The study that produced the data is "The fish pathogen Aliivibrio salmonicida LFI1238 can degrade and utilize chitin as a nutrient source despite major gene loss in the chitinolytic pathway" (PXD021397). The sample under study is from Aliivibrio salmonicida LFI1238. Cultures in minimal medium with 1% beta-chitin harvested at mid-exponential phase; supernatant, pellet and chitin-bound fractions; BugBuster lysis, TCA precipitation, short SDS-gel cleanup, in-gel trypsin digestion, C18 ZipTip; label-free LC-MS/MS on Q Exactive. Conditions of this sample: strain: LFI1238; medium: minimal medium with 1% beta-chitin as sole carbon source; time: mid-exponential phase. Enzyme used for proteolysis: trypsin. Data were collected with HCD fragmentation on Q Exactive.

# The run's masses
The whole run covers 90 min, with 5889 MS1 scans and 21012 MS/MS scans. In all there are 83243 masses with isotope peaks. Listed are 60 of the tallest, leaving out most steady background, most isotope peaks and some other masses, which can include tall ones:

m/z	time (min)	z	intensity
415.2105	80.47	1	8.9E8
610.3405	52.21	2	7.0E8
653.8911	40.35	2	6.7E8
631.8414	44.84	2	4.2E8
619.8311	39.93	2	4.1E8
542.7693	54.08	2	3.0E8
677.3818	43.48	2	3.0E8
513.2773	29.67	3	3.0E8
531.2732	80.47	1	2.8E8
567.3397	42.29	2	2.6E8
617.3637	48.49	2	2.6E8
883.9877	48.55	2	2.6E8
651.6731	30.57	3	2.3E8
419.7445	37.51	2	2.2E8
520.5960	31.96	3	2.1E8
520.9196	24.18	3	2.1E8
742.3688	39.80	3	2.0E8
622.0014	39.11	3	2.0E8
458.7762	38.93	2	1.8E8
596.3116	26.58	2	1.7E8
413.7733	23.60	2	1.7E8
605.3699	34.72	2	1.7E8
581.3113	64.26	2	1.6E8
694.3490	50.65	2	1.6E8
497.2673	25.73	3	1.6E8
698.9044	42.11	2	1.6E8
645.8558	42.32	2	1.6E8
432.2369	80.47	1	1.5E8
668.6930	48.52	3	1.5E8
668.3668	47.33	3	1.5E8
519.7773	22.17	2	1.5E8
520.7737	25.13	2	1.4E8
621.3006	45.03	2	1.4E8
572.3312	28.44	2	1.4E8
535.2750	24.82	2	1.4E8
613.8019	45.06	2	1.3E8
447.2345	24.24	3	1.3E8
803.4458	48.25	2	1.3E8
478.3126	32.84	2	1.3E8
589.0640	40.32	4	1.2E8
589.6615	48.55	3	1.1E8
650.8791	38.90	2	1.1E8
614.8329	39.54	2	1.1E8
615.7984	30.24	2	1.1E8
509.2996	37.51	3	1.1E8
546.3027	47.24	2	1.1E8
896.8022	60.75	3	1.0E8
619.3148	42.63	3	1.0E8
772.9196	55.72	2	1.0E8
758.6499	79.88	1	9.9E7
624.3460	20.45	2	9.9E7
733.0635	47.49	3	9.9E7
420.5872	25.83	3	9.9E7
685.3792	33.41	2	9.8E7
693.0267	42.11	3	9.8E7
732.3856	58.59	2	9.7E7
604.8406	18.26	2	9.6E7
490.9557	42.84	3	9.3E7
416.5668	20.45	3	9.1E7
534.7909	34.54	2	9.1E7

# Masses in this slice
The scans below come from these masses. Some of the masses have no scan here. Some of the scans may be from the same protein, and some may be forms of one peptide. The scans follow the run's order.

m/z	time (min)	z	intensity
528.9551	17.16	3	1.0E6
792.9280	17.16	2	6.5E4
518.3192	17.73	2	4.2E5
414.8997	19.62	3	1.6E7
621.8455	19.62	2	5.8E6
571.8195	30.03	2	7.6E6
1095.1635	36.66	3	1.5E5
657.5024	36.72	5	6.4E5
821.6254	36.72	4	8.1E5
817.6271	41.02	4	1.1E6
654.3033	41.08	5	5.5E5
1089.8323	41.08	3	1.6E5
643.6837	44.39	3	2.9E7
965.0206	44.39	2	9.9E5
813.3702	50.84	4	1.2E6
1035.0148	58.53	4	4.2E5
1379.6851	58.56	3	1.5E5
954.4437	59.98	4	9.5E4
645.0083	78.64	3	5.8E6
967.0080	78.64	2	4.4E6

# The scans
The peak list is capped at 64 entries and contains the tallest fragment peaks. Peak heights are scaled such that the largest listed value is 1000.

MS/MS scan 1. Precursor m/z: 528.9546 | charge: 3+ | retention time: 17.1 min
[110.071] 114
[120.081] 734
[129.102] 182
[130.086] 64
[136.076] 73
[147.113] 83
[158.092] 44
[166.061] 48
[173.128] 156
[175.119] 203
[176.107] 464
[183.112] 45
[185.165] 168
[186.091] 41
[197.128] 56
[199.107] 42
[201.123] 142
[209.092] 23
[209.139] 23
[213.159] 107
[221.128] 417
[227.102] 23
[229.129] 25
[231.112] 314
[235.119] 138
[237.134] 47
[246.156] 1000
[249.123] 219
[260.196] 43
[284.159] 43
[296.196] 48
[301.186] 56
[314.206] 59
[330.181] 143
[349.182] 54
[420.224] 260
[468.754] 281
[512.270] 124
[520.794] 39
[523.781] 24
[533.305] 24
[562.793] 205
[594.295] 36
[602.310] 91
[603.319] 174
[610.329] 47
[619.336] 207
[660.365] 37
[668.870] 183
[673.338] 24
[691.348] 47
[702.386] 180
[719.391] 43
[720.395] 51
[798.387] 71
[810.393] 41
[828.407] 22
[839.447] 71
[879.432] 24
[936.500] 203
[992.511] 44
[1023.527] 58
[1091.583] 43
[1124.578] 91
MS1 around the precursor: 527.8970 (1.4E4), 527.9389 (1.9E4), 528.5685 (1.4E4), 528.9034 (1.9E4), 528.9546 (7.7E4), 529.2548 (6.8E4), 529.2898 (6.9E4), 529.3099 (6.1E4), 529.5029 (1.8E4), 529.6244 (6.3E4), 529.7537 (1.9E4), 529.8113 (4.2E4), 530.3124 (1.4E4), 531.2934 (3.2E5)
Plausible peptides:
* FTVLTSPHVNKDAR - 99%
Matched peaks: 175.119 is y(1), 246.156 is y(2), 603.319 is y(5), 702.386 is y(6), 839.447 is y(7), 420.224 is y(7)++, 936.500 is y(8), 468.754 is y(8)++, 1023.527 is y(9), 512.270 is y(9)++, 1124.578 is y(10), 562.793 is y(10)++, 619.336 is y(11)++, 668.870 is y(12)++, 719.391 is y(13)++, 249.123 is b(2), 158.092 is y(1)-NH3, 229.129 is y(2)-NH3, 610.329 is y(11)-H2O++, 231.112 is b(2)-H2O, 330.181 is b(3)-H2O, 221.128 is a(2), 173.128 is int(TV-CO), 183.112 is int(TV-H2O), 185.165 is int(VL-CO), 201.123 is int(TV), 209.139 is int(HV-CO), 213.159 is int(VL), 235.119 is int(PH), 237.134 is int(HV), 296.196 is int(TVL-H2O), 314.206 is int(TVL), 691.348 is int(PHVNKD), 110.071 is imm H, 120.081 is imm F

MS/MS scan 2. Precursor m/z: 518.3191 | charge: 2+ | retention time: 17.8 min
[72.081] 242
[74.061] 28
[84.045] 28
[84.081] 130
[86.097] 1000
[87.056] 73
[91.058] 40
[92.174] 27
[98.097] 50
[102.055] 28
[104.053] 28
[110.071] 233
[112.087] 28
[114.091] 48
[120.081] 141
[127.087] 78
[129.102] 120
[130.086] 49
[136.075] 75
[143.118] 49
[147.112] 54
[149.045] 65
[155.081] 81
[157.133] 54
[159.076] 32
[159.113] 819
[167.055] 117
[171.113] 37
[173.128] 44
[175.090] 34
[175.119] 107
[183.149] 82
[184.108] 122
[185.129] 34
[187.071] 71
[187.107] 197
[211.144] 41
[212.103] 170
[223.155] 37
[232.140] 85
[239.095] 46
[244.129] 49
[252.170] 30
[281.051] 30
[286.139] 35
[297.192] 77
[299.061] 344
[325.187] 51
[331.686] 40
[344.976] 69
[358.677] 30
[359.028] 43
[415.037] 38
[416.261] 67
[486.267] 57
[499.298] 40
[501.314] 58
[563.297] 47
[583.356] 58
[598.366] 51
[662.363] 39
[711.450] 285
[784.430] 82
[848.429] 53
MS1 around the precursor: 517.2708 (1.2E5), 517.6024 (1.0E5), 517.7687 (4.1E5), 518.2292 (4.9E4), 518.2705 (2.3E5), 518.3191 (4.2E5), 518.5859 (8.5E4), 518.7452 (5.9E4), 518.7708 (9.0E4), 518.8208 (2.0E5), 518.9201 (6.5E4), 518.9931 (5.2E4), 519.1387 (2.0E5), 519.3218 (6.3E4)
Plausible peptides: unassigned

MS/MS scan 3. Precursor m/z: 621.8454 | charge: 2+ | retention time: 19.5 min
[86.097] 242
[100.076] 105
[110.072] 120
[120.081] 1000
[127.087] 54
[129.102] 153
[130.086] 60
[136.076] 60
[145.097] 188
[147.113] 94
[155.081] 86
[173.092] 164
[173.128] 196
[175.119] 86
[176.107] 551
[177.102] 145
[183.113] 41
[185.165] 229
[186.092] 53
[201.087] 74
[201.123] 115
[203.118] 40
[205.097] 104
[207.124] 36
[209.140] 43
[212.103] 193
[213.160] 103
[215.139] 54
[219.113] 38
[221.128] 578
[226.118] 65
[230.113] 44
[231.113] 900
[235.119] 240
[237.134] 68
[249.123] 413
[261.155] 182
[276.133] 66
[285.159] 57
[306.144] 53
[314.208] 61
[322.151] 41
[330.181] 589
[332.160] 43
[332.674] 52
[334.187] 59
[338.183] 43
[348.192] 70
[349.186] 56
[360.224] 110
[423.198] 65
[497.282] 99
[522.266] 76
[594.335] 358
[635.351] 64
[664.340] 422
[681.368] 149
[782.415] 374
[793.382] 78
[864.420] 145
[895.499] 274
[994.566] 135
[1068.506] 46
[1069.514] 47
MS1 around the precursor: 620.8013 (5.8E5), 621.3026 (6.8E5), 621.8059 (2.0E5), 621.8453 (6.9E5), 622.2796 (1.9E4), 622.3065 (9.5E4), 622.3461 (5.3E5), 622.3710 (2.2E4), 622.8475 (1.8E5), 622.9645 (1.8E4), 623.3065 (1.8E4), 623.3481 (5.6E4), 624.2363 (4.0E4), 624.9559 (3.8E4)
Compared with scan 1, this peptide measures about 342.17 Da lighter. Recurring here: scan 1's b(2). Shifted by that mass: scan 1's y(5) to 261.155 (y(2) here), y(6) to 360.224 (y(3) here), y(7) to 497.282 (y(4) here), y(8) to 594.335 (y(5) here), y(9) to 681.368 (y(6) here).
Plausible peptides:
* FTVLTSPHVNK - 99%
Matched peaks: 147.113 is y(1), 261.155 is y(2), 360.224 is y(3), 497.282 is y(4), 594.335 is y(5), 681.368 is y(6), 782.415 is y(7), 895.499 is y(8), 994.566 is y(9), 249.123 is b(2), 348.192 is b(3), 129.102 is y(1)-H2O, 130.086 is y(1)-NH3, 664.340 is y(6)-NH3, 332.674 is y(6)-NH3++, 231.113 is b(2)-H2O, 330.181 is b(3)-H2O, 221.128 is a(2), 173.128 is int(TV-CO), 183.113 is int(TV-H2O), 185.165 is int(VL-CO), 201.123 is int(TV), 207.124 is int(PH-CO), 209.140 is int(HV-CO), 213.160 is int(VL), 215.139 is int(LT), 235.119 is int(PH), 237.134 is int(HV), 314.208 is int(TVL), 322.151 is int(SPH), 334.187 is int(PHV), 423.198 is int(TSPH), 86.097 is imm L/I, 110.072 is imm H, 120.081 is imm F
Apparently also in the isolation window: ATGFAEPQTYR (2+, m/z 620.80): 173.092 is b(2), 175.119 is y(1), 230.113 is b(3), 338.183 is y(2), 793.382 is y(6), 864.420 is y(7), 1068.506 is y(9)

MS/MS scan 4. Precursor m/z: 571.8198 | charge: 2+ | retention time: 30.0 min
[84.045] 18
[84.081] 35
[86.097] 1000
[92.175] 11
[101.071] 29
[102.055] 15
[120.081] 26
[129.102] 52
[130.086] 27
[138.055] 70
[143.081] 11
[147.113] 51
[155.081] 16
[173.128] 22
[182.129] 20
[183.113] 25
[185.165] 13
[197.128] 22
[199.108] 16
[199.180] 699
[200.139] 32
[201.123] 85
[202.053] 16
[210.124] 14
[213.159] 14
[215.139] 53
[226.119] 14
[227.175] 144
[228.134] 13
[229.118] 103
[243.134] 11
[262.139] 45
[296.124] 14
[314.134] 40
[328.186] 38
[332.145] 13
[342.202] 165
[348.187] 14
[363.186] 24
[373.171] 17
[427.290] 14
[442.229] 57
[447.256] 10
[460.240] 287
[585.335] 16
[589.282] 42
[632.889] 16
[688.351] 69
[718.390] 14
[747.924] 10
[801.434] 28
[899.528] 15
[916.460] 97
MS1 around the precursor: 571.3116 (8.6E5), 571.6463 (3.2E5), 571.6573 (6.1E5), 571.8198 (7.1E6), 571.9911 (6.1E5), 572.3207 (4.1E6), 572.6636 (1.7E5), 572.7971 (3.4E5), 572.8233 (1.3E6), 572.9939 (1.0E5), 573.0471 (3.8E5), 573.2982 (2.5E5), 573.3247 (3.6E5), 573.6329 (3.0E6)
Plausible peptides:
* LIDIVEPTDK - 99%
Matched peaks: 147.113 is y(1), 262.139 is y(2), 363.186 is y(3), 460.240 is y(4), 589.282 is y(5), 688.351 is y(6), 801.434 is y(7), 916.460 is y(8), 227.175 is b(2), 342.202 is b(3), 129.102 is y(1)-H2O, 130.086 is y(1)-NH3, 442.229 is y(4)-H2O, 199.180 is a(2), 185.165 is int(IV-CO), 199.108 is int(PT), 201.123 is int(ID-CO), 213.159 is int(IV), 229.118 is int(ID), 296.124 is int(PTD-H2O), 314.134 is int(PTD), 328.186 is int(DIV), 84.045 is imm E-H2O, 84.081 is imm K-NH3, 86.097 is imm L/I, 102.055 is imm E

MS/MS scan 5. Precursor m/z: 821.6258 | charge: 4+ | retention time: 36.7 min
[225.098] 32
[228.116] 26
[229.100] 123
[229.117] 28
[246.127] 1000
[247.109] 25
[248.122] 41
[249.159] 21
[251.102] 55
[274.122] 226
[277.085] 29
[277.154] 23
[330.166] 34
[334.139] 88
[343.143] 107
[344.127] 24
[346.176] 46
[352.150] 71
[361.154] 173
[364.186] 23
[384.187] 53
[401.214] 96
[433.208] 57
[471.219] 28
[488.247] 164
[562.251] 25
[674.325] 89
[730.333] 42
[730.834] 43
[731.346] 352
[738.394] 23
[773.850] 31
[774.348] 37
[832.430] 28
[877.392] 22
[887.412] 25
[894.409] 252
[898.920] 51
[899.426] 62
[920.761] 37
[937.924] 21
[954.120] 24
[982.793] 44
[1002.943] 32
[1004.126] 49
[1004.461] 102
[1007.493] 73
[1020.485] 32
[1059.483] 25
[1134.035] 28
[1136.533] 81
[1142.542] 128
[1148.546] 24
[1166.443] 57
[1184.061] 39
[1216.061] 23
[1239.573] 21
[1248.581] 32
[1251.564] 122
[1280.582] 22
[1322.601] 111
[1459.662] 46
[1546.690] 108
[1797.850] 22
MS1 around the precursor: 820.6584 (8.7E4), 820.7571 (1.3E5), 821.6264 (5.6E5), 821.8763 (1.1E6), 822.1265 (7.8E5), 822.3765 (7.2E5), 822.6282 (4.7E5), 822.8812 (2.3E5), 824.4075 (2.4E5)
Plausible peptides:
* C[+57.0215]LSYTVEM[+15.9949]PFKDHISHADELYGWSPER - 99%
Matched peaks: 401.214 is y(3), 488.247 is y(4), 674.325 is y(5), 731.346 is y(6), 894.409 is y(7), 1007.493 is y(8), 1136.533 is y(9), 1251.564 is y(10), 1322.601 is y(11), 1459.662 is y(12), 730.333 is y(12)++, 1546.690 is y(13), 773.850 is y(13)++, 898.920 is y(15)++, 1020.485 is y(17)++, 1142.542 is y(19)++, 1216.061 is y(20)++, 1280.582 is y(21)++, 920.761 is y(23)+++, 1004.126 is y(25)+++, 274.122 is b(2), 361.154 is b(3), 384.187 is y(3)-NH3, 471.219 is y(4)-NH3, 877.392 is y(7)-NH3, 1134.035 is y(19)-NH3++, 1184.061 is y(20)-CH4SO++, 1248.581 is y(21)-CH4SO++, 343.143 is b(3)-H2O, 246.127 is a(2), 225.098 is int(SH), 229.117 is int(VE), 249.159 is int(LY-CO), 251.102 is int(SY), 277.085 is int(EM[+15.9949]), 277.154 is int(LY), 330.166 is int(TVE), 334.139 is int(SYT-H2O), 346.176 is int(LSY-H2O), 352.150 is int(SYT), 364.186 is int(LSY), 738.394 is int(PFKDHI), 730.834 is y(12)++ isotope, 774.348 is y(13)++ isotope, 899.426 is y(15)++ isotope, 1004.461 is y(25)+++ isotope

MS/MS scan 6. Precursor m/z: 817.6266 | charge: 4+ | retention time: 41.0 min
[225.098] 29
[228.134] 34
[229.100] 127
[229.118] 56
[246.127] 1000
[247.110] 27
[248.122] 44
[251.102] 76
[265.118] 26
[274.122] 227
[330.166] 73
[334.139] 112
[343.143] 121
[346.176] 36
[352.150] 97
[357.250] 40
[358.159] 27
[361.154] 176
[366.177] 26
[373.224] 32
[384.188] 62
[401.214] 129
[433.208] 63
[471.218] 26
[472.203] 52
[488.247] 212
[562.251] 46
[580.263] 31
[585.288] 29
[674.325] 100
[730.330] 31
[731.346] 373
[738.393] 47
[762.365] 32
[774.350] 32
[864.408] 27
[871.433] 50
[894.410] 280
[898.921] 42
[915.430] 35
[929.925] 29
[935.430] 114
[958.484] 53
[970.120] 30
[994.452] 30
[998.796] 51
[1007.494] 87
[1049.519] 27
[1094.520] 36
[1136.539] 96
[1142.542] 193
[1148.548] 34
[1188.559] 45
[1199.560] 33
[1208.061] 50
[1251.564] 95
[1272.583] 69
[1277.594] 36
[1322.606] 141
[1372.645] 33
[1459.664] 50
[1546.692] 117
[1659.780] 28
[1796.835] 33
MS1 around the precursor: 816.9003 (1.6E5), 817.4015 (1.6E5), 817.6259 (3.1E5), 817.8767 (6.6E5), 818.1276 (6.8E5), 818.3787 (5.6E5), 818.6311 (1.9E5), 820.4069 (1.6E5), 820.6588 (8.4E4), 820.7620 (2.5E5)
Compared with scan 5, the neutral mass is about 16.00 Da lighter. The peaks in common include that scan's y(9), y(10), y(11), y(12), y(12)++, y(13), y(15)++ and y(19)++. Shifted by that mass, divided by the ion's charge: scan 5's y(20)++ to 1208.061, y(21)++ to 1272.583, y(23)+++ to 915.430, y(25)+++ to 998.796.
Plausible peptides:
* C[+57.0215]LSYTVEMPFKDHISHADELYGWSPER - 99%
Matched peaks: 401.214 is y(3), 488.247 is y(4), 674.325 is y(5), 731.346 is y(6), 366.177 is y(6)++, 894.410 is y(7), 1007.494 is y(8), 1136.539 is y(9), 1251.564 is y(10), 1322.606 is y(11), 1459.664 is y(12), 730.330 is y(12)++, 1546.692 is y(13), 1659.780 is y(14), 1796.835 is y(15), 898.921 is y(15)++, 1142.542 is y(19)++, 1208.061 is y(20)++, 1272.583 is y(21)++, 1372.645 is y(23)++, 915.430 is y(23)+++, 998.796 is y(25)+++, 274.122 is b(2), 361.154 is b(3), 384.188 is y(3)-NH3, 471.218 is y(4)-NH3, 1199.560 is y(20)-NH3++, 343.143 is b(3)-H2O, 246.127 is a(2), 225.098 is int(SH), 229.100 is int(MP), 229.118 is int(VE), 247.110 is int(YT-H2O), 251.102 is int(SY), 265.118 is int(YT), 330.166 is int(TVE), 334.139 is int(SYT-H2O), 352.150 is int(SYT), 358.159 is int(DEL), 373.224 is int(PFK), 738.393 is int(PFKDHI)

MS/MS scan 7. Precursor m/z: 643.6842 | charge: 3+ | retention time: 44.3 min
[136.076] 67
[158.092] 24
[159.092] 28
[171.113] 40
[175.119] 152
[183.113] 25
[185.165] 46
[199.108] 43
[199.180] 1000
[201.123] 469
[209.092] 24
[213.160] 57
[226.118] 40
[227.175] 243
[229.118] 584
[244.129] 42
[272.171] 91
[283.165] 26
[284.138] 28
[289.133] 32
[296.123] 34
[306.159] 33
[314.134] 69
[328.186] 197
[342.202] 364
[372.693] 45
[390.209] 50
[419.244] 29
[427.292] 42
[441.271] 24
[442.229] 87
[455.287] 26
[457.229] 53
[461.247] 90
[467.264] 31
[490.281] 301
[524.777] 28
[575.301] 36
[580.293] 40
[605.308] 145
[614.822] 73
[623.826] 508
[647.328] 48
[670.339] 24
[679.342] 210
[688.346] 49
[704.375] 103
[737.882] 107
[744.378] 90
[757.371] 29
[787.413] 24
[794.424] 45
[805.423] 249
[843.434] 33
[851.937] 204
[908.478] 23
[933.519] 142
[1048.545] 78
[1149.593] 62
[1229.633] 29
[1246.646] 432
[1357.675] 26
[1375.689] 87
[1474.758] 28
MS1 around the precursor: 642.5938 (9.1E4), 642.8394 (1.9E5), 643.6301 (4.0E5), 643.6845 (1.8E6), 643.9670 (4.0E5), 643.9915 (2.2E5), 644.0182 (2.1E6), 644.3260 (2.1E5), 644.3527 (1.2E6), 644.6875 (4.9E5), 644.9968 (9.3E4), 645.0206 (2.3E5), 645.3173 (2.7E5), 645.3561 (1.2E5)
Relative to scan 4, this peptide measures about 786.41 Da heavier. The peaks in common include scan 4's b(2) and b(3). Shifted by that mass: that scan's y(1) to 933.519 (y(8) here), y(2) to 1048.545 (y(9) here), y(3) to 1149.593 (y(10) here), y(4) to 1246.646 (y(11) here), y(5) to 1375.689 (y(12) here).
Plausible peptides:
* LIDIVEPTDKTVDALMR - 99%
Matched peaks: 175.119 is y(1), 306.159 is y(2), 419.244 is y(3), 490.281 is y(4), 605.308 is y(5), 704.375 is y(6), 805.423 is y(7), 933.519 is y(8), 467.264 is y(8)++, 1048.545 is y(9), 524.777 is y(9)++, 1149.593 is y(10), 575.301 is y(10)++, 1246.646 is y(11), 623.826 is y(11)++, 1375.689 is y(12), 688.346 is y(12)++, 1474.758 is y(13), 737.882 is y(13)++, 794.424 is y(14)++, 851.937 is y(15)++, 908.478 is y(16)++, 227.175 is b(2), 342.202 is b(3), 455.287 is b(4), 158.092 is y(1)-NH3, 289.133 is y(2)-NH3, 787.413 is y(7)-H2O, 614.822 is y(11)-H2O++, 1357.675 is y(12)-H2O, 679.342 is y(12)-H2O++, 199.180 is a(2), 427.292 is a(4), 171.113 is int(PT-CO), 183.113 is int(TV-H2O), 185.165 is int(IV-CO), 199.108 is int(PT), 201.123 is int(TV), 213.160 is int(IV), 229.118 is int(ID), 244.129 is int(DK), 296.123 is int(PTD-H2O), 314.134 is int(PTD), 328.186 is int(DIV), 441.271 is int(IDIV), 442.229 is int(PTDK), 457.229 is int(DIVE)

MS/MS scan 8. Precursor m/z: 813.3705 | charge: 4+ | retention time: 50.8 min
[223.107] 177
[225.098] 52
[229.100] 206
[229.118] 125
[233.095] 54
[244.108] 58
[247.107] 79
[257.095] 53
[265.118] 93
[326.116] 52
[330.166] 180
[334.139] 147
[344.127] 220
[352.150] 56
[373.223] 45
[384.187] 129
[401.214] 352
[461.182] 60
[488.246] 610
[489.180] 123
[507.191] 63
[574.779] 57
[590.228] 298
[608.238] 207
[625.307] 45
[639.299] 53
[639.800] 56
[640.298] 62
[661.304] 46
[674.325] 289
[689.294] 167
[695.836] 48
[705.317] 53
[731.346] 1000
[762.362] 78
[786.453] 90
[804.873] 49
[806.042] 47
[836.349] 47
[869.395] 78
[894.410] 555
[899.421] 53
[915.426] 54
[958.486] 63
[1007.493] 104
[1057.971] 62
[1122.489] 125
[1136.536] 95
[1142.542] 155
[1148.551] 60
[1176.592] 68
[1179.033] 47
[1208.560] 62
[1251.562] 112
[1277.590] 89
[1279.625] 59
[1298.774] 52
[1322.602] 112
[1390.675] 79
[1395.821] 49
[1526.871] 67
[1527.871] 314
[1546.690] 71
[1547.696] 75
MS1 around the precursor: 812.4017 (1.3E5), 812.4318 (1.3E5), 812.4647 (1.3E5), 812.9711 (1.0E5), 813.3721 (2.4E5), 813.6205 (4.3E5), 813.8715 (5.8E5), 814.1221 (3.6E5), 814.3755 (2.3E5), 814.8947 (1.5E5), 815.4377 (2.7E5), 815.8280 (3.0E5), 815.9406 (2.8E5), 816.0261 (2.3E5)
Relative to scan 6, this peptide measures about 17.02 Da lighter. Shared peaks include scan 6's y(7), y(8), y(9), y(10), y(11), y(13), y(19)++ and y(23)+++. Shifted by that mass: that scan's b(2) to 257.095, b(3) to 344.127.
Plausible peptides:
* C[+39.9949]LSYTVEMPFKDHISHADELYGWSPER - 75%
Matched peaks: 401.214 is y(3), 488.246 is y(4), 674.325 is y(5), 731.346 is y(6), 894.410 is y(7), 1007.493 is y(8), 1136.536 is y(9), 1251.562 is y(10), 1322.602 is y(11), 1546.690 is y(13), 1142.542 is y(19)++, 915.426 is y(23)+++, 257.095 is b(2), 344.127 is b(3), 507.191 is b(4), 608.238 is b(5), 836.349 is b(7), 1057.971 is b(18)++, 1122.489 is b(19)++, 1179.033 is b(20)++, 384.187 is y(3)-NH3, 326.116 is b(3)-H2O, 489.180 is b(4)-H2O, 590.228 is b(5)-H2O, 689.294 is b(6)-H2O, 661.304 is b(11)-H2O++, 229.100 is a(2), 225.098 is int(SH), 229.118 is int(VE), 244.108 is int(GW), 247.107 is int(YT-H2O), 265.118 is int(YT), 330.166 is int(TVE), 334.139 is int(SYT-H2O), 352.150 is int(SYT), 373.223 is int(PFK), 625.307 is int(PFKDH), 1547.696 is y(13) isotope

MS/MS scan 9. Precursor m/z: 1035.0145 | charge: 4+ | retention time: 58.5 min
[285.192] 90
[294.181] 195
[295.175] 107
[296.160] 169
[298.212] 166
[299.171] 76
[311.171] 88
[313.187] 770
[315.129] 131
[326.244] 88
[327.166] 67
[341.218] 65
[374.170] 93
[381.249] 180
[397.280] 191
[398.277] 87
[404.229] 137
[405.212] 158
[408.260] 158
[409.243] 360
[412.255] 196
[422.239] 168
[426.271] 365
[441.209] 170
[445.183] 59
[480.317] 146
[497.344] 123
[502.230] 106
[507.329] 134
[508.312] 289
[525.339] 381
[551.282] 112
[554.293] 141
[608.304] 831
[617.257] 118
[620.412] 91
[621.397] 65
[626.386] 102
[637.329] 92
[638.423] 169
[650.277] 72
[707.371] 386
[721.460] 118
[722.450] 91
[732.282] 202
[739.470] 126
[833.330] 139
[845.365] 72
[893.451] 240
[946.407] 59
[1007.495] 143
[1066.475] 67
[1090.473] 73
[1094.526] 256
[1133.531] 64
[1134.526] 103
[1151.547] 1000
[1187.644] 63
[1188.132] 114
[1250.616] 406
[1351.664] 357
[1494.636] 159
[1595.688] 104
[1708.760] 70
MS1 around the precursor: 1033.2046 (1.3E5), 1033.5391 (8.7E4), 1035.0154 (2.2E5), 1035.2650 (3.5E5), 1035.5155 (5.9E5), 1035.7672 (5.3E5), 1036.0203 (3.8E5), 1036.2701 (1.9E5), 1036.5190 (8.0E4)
Plausible peptides:
* QALLVITPEFQDDIGYDKDAPGTANLTVGSNWVGEQFK - 90%
Matched peaks: 294.181 is y(2), 422.239 is y(3), 551.282 is y(4), 608.304 is y(5), 707.371 is y(6), 893.451 is y(7), 1007.495 is y(8), 1094.526 is y(9), 1151.547 is y(10), 1250.616 is y(11), 1351.664 is y(12), 1133.531 is y(31)+++, 313.187 is b(3), 426.271 is b(4), 525.339 is b(5), 638.423 is b(6), 739.470 is b(7), 404.229 is y(3)-H2O, 405.212 is y(3)-NH3, 1134.526 is y(10)-NH3, 295.175 is b(3)-H2O, 296.160 is b(3)-NH3, 408.260 is b(4)-H2O, 409.243 is b(4)-NH3, 507.329 is b(5)-H2O, 508.312 is b(5)-NH3, 620.412 is b(6)-H2O, 621.397 is b(6)-NH3, 721.460 is b(7)-H2O, 722.450 is b(7)-NH3, 285.192 is a(3), 398.277 is a(4), 497.344 is a(5), 298.212 is int(ALL), 299.171 is int(ANL), 315.129 is int(GEQ), 326.244 is int(LLV), 327.166 is int(APGT), 374.170 is int(PEF), 397.280 is int(ALLV), 441.209 is int(PGTAN), 445.183 is int(GSNW), 502.230 is int(PEFQ), 554.293 is int(PGTANL), 617.257 is int(PEFQD), 732.282 is int(PEFQDD)

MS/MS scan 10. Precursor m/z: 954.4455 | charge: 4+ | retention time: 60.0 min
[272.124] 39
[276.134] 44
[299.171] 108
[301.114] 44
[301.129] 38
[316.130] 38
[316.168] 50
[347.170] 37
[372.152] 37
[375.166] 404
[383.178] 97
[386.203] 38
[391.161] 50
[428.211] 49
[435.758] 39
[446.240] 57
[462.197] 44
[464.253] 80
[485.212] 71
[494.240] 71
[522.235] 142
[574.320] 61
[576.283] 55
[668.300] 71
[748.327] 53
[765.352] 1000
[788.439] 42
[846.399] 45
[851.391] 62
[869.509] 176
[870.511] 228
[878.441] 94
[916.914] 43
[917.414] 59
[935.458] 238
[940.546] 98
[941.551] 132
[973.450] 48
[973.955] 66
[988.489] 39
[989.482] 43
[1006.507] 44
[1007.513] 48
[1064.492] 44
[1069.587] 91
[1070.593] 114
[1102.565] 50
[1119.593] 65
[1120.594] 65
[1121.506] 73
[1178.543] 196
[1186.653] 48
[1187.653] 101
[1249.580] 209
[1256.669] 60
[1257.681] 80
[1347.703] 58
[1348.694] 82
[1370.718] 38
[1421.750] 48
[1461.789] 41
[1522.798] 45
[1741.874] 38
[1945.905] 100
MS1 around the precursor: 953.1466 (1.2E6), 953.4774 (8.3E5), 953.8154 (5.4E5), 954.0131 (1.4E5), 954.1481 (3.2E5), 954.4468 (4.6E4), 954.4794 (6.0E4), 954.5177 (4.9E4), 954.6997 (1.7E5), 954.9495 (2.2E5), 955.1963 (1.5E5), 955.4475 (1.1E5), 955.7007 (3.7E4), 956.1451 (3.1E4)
Plausible peptides:
* MLATGVDM[+15.9949]FLDIHGDEAIPYNFVAGGEGIPSYNER - 85%
Matched peaks: 668.300 is y(5), 765.352 is y(6), 383.178 is y(6)++, 878.441 is y(7), 935.458 is y(8), 1064.492 is y(9), 1178.543 is y(11), 1249.580 is y(12), 316.168 is b(3), 916.914 is b(17)++, 1945.905 is b(18), 973.450 is b(18)++, 748.327 is y(6)-NH3, 272.124 is int(GVD), 301.114 is int(GGEG), 375.166 is int(PYN), 462.197 is int(PSYN), 522.235 is int(PYNF), 917.414 is b(17)++ isotope, 973.955 is b(18)++ isotope

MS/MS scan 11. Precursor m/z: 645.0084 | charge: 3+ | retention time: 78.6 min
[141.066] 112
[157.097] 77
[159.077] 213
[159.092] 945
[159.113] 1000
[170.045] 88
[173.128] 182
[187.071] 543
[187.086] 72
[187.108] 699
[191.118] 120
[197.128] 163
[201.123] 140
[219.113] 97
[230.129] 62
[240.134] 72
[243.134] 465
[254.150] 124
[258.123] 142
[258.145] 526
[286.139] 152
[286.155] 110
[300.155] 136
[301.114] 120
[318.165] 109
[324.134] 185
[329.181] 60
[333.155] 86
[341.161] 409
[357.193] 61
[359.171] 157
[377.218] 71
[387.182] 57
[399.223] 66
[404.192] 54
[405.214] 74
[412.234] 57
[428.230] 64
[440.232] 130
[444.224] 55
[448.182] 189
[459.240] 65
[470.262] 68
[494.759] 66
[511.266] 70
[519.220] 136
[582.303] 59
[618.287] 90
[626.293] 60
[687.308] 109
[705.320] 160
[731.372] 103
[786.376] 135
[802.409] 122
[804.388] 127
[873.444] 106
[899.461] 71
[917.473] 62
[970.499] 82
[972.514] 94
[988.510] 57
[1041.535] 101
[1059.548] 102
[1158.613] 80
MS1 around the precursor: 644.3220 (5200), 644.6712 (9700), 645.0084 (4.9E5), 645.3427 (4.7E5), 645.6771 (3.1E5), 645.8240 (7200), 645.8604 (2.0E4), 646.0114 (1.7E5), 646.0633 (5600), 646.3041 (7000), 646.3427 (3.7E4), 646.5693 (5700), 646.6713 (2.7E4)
Plausible peptides:
* SVAFGQDVLAAVWATVGEL - 99%
Matched peaks: 318.165 is y(3), 187.108 is b(2), 258.145 is b(3), 405.214 is b(4), 705.320 is b(7), 804.388 is b(8), 917.473 is b(9), 988.510 is b(10), 1059.548 is b(11), 1158.613 is b(12), 243.134 is y(2)-H2O, 300.155 is y(3)-H2O, 399.223 is y(4)-H2O, 240.134 is b(3)-H2O, 444.224 is b(5)-H2O, 687.308 is b(7)-H2O, 786.376 is b(8)-H2O, 899.461 is b(9)-H2O, 970.499 is b(10)-H2O, 1041.535 is b(11)-H2O, 159.113 is a(2), 377.218 is a(4), 157.097 is int(VG), 159.077 is int(GE-CO), 173.128 is int(TV-CO), 187.071 is int(GE), 191.118 is int(AF-CO), 201.123 is int(TV), 219.113 is int(AF), 230.129 is int(WA-CO), 258.123 is int(WA), 286.139 is int(VGE), 286.155 is int(VW), 301.114 is int(GQD), 329.181 is int(ATVG), 333.155 is int(FGQ), 341.161 is int(WAT-H2O), 357.193 is int(AVW), 359.171 is int(WAT), 404.192 is int(AFGQ), 428.230 is int(AAVW), 448.182 is int(FGQD), 159.092 is imm W

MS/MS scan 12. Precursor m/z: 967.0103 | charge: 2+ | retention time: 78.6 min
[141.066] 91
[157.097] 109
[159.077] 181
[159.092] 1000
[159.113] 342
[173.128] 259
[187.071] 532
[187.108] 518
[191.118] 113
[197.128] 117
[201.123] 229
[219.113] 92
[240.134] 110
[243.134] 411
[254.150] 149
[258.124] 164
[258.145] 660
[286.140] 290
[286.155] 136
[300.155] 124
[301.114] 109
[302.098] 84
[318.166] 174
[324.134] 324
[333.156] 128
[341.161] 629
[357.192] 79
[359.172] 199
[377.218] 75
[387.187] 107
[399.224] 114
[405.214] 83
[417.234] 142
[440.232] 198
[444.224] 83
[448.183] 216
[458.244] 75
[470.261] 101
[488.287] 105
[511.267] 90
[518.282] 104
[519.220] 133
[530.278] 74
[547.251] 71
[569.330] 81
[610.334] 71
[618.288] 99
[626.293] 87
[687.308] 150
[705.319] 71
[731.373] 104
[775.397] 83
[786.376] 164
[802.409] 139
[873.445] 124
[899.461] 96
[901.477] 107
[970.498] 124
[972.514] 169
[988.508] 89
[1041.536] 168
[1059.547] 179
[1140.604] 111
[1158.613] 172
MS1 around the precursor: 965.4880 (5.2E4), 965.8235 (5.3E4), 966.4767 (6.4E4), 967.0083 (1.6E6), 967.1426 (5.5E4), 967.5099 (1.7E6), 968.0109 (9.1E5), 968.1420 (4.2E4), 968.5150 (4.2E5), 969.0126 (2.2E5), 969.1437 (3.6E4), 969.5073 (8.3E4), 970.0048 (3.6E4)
Same neutral mass as scan 11, in a different charge state and at about the same time. Recurring here: scan 11's b(2), b(3), b(4), b(7), b(10), b(11), b(12) and y(3).
Plausible peptides:
* SVAFGQDVLAAVWATVGEL - 99%
Matched peaks: 318.166 is y(3), 417.234 is y(4), 518.282 is y(5), 775.397 is y(7), 187.108 is b(2), 258.145 is b(3), 405.214 is b(4), 705.319 is b(7), 988.508 is b(10), 1059.547 is b(11), 1158.613 is b(12), 243.134 is y(2)-H2O, 300.155 is y(3)-H2O, 399.224 is y(4)-H2O, 240.134 is b(3)-H2O, 444.224 is b(5)-H2O, 687.308 is b(7)-H2O, 786.376 is b(8)-H2O, 899.461 is b(9)-H2O, 970.498 is b(10)-H2O, 1041.536 is b(11)-H2O, 1140.604 is b(12)-H2O, 159.113 is a(2), 377.218 is a(4), 157.097 is int(VG), 159.077 is int(GE-CO), 173.128 is int(TV-CO), 187.071 is int(GE), 191.118 is int(AF-CO), 201.123 is int(TV), 219.113 is int(AF), 258.124 is int(WA), 286.140 is int(VGE), 286.155 is int(VW), 301.114 is int(GQD), 333.156 is int(FGQ), 341.161 is int(WAT-H2O), 357.192 is int(AVW), 359.172 is int(WAT), 387.187 is int(TVGE), 448.183 is int(FGQD), 159.092 is imm W

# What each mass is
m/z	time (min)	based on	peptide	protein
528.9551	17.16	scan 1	FTVLTSPHVNKDAR	rpsJ
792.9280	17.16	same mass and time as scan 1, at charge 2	FTVLTSPHVNKDAR	rpsJ
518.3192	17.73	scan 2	unlabelled	-
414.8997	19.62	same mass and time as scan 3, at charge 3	FTVLTSPHVNK	rpsJ
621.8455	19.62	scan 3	FTVLTSPHVNK	rpsJ
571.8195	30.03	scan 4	LIDIVEPTDK	rpsJ
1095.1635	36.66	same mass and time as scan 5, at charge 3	C[+57.0215]LSYTVEM[+15.9949]PFKDHISHADELYGWSPER	Zinc carboxypeptidase (B6EQ65)
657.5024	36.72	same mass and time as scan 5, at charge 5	C[+57.0215]LSYTVEM[+15.9949]PFKDHISHADELYGWSPER	Zinc carboxypeptidase (B6EQ65)
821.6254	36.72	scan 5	C[+57.0215]LSYTVEM[+15.9949]PFKDHISHADELYGWSPER	Zinc carboxypeptidase (B6EQ65)
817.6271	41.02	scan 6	C[+57.0215]LSYTVEMPFKDHISHADELYGWSPER	Zinc carboxypeptidase (B6EQ65)
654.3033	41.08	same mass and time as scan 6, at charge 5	C[+57.0215]LSYTVEMPFKDHISHADELYGWSPER	Zinc carboxypeptidase (B6EQ65)
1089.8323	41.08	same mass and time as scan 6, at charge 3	C[+57.0215]LSYTVEMPFKDHISHADELYGWSPER	Zinc carboxypeptidase (B6EQ65)
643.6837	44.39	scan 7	LIDIVEPTDKTVDALMR	rpsJ
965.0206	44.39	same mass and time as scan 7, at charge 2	LIDIVEPTDKTVDALMR	rpsJ
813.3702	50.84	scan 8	C[+39.9949]LSYTVEMPFKDHISHADELYGWSPER (uncertain)	Zinc carboxypeptidase (B6EQ65), if the peptide is right
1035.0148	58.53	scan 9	QALLVITPEFQDDIGYDKDAPGTANLTVGSNWVGEQFK	Zinc carboxypeptidase (B6EQ65)
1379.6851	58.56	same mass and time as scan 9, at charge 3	QALLVITPEFQDDIGYDKDAPGTANLTVGSNWVGEQFK	Zinc carboxypeptidase (B6EQ65)
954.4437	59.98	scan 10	MLATGVDM[+15.9949]FLDIHGDEAIPYNFVAGGEGIPSYNER	Zinc carboxypeptidase (B6EQ65)
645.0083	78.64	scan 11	SVAFGQDVLAAVWATVGEL	Zinc carboxypeptidase (B6EQ65)
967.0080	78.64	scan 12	SVAFGQDVLAAVWATVGEL	Zinc carboxypeptidase (B6EQ65)

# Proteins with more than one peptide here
- Scans 1, 3, 4 and 7: 4 peptides of Small ribosomal subunit protein uS10 (rpsJ, B6EPS4). These scans cover residues 49-62 and 73-89 of its 103 residues.
- Scans 5, 6, 9, 10, 11 and 12: 4 peptides of Zinc carboxypeptidase (VSAL_II0079, B6EQ65). These scans cover residues 247-281 and 291-374 of its 374 residues. Scan 8 may belong here too.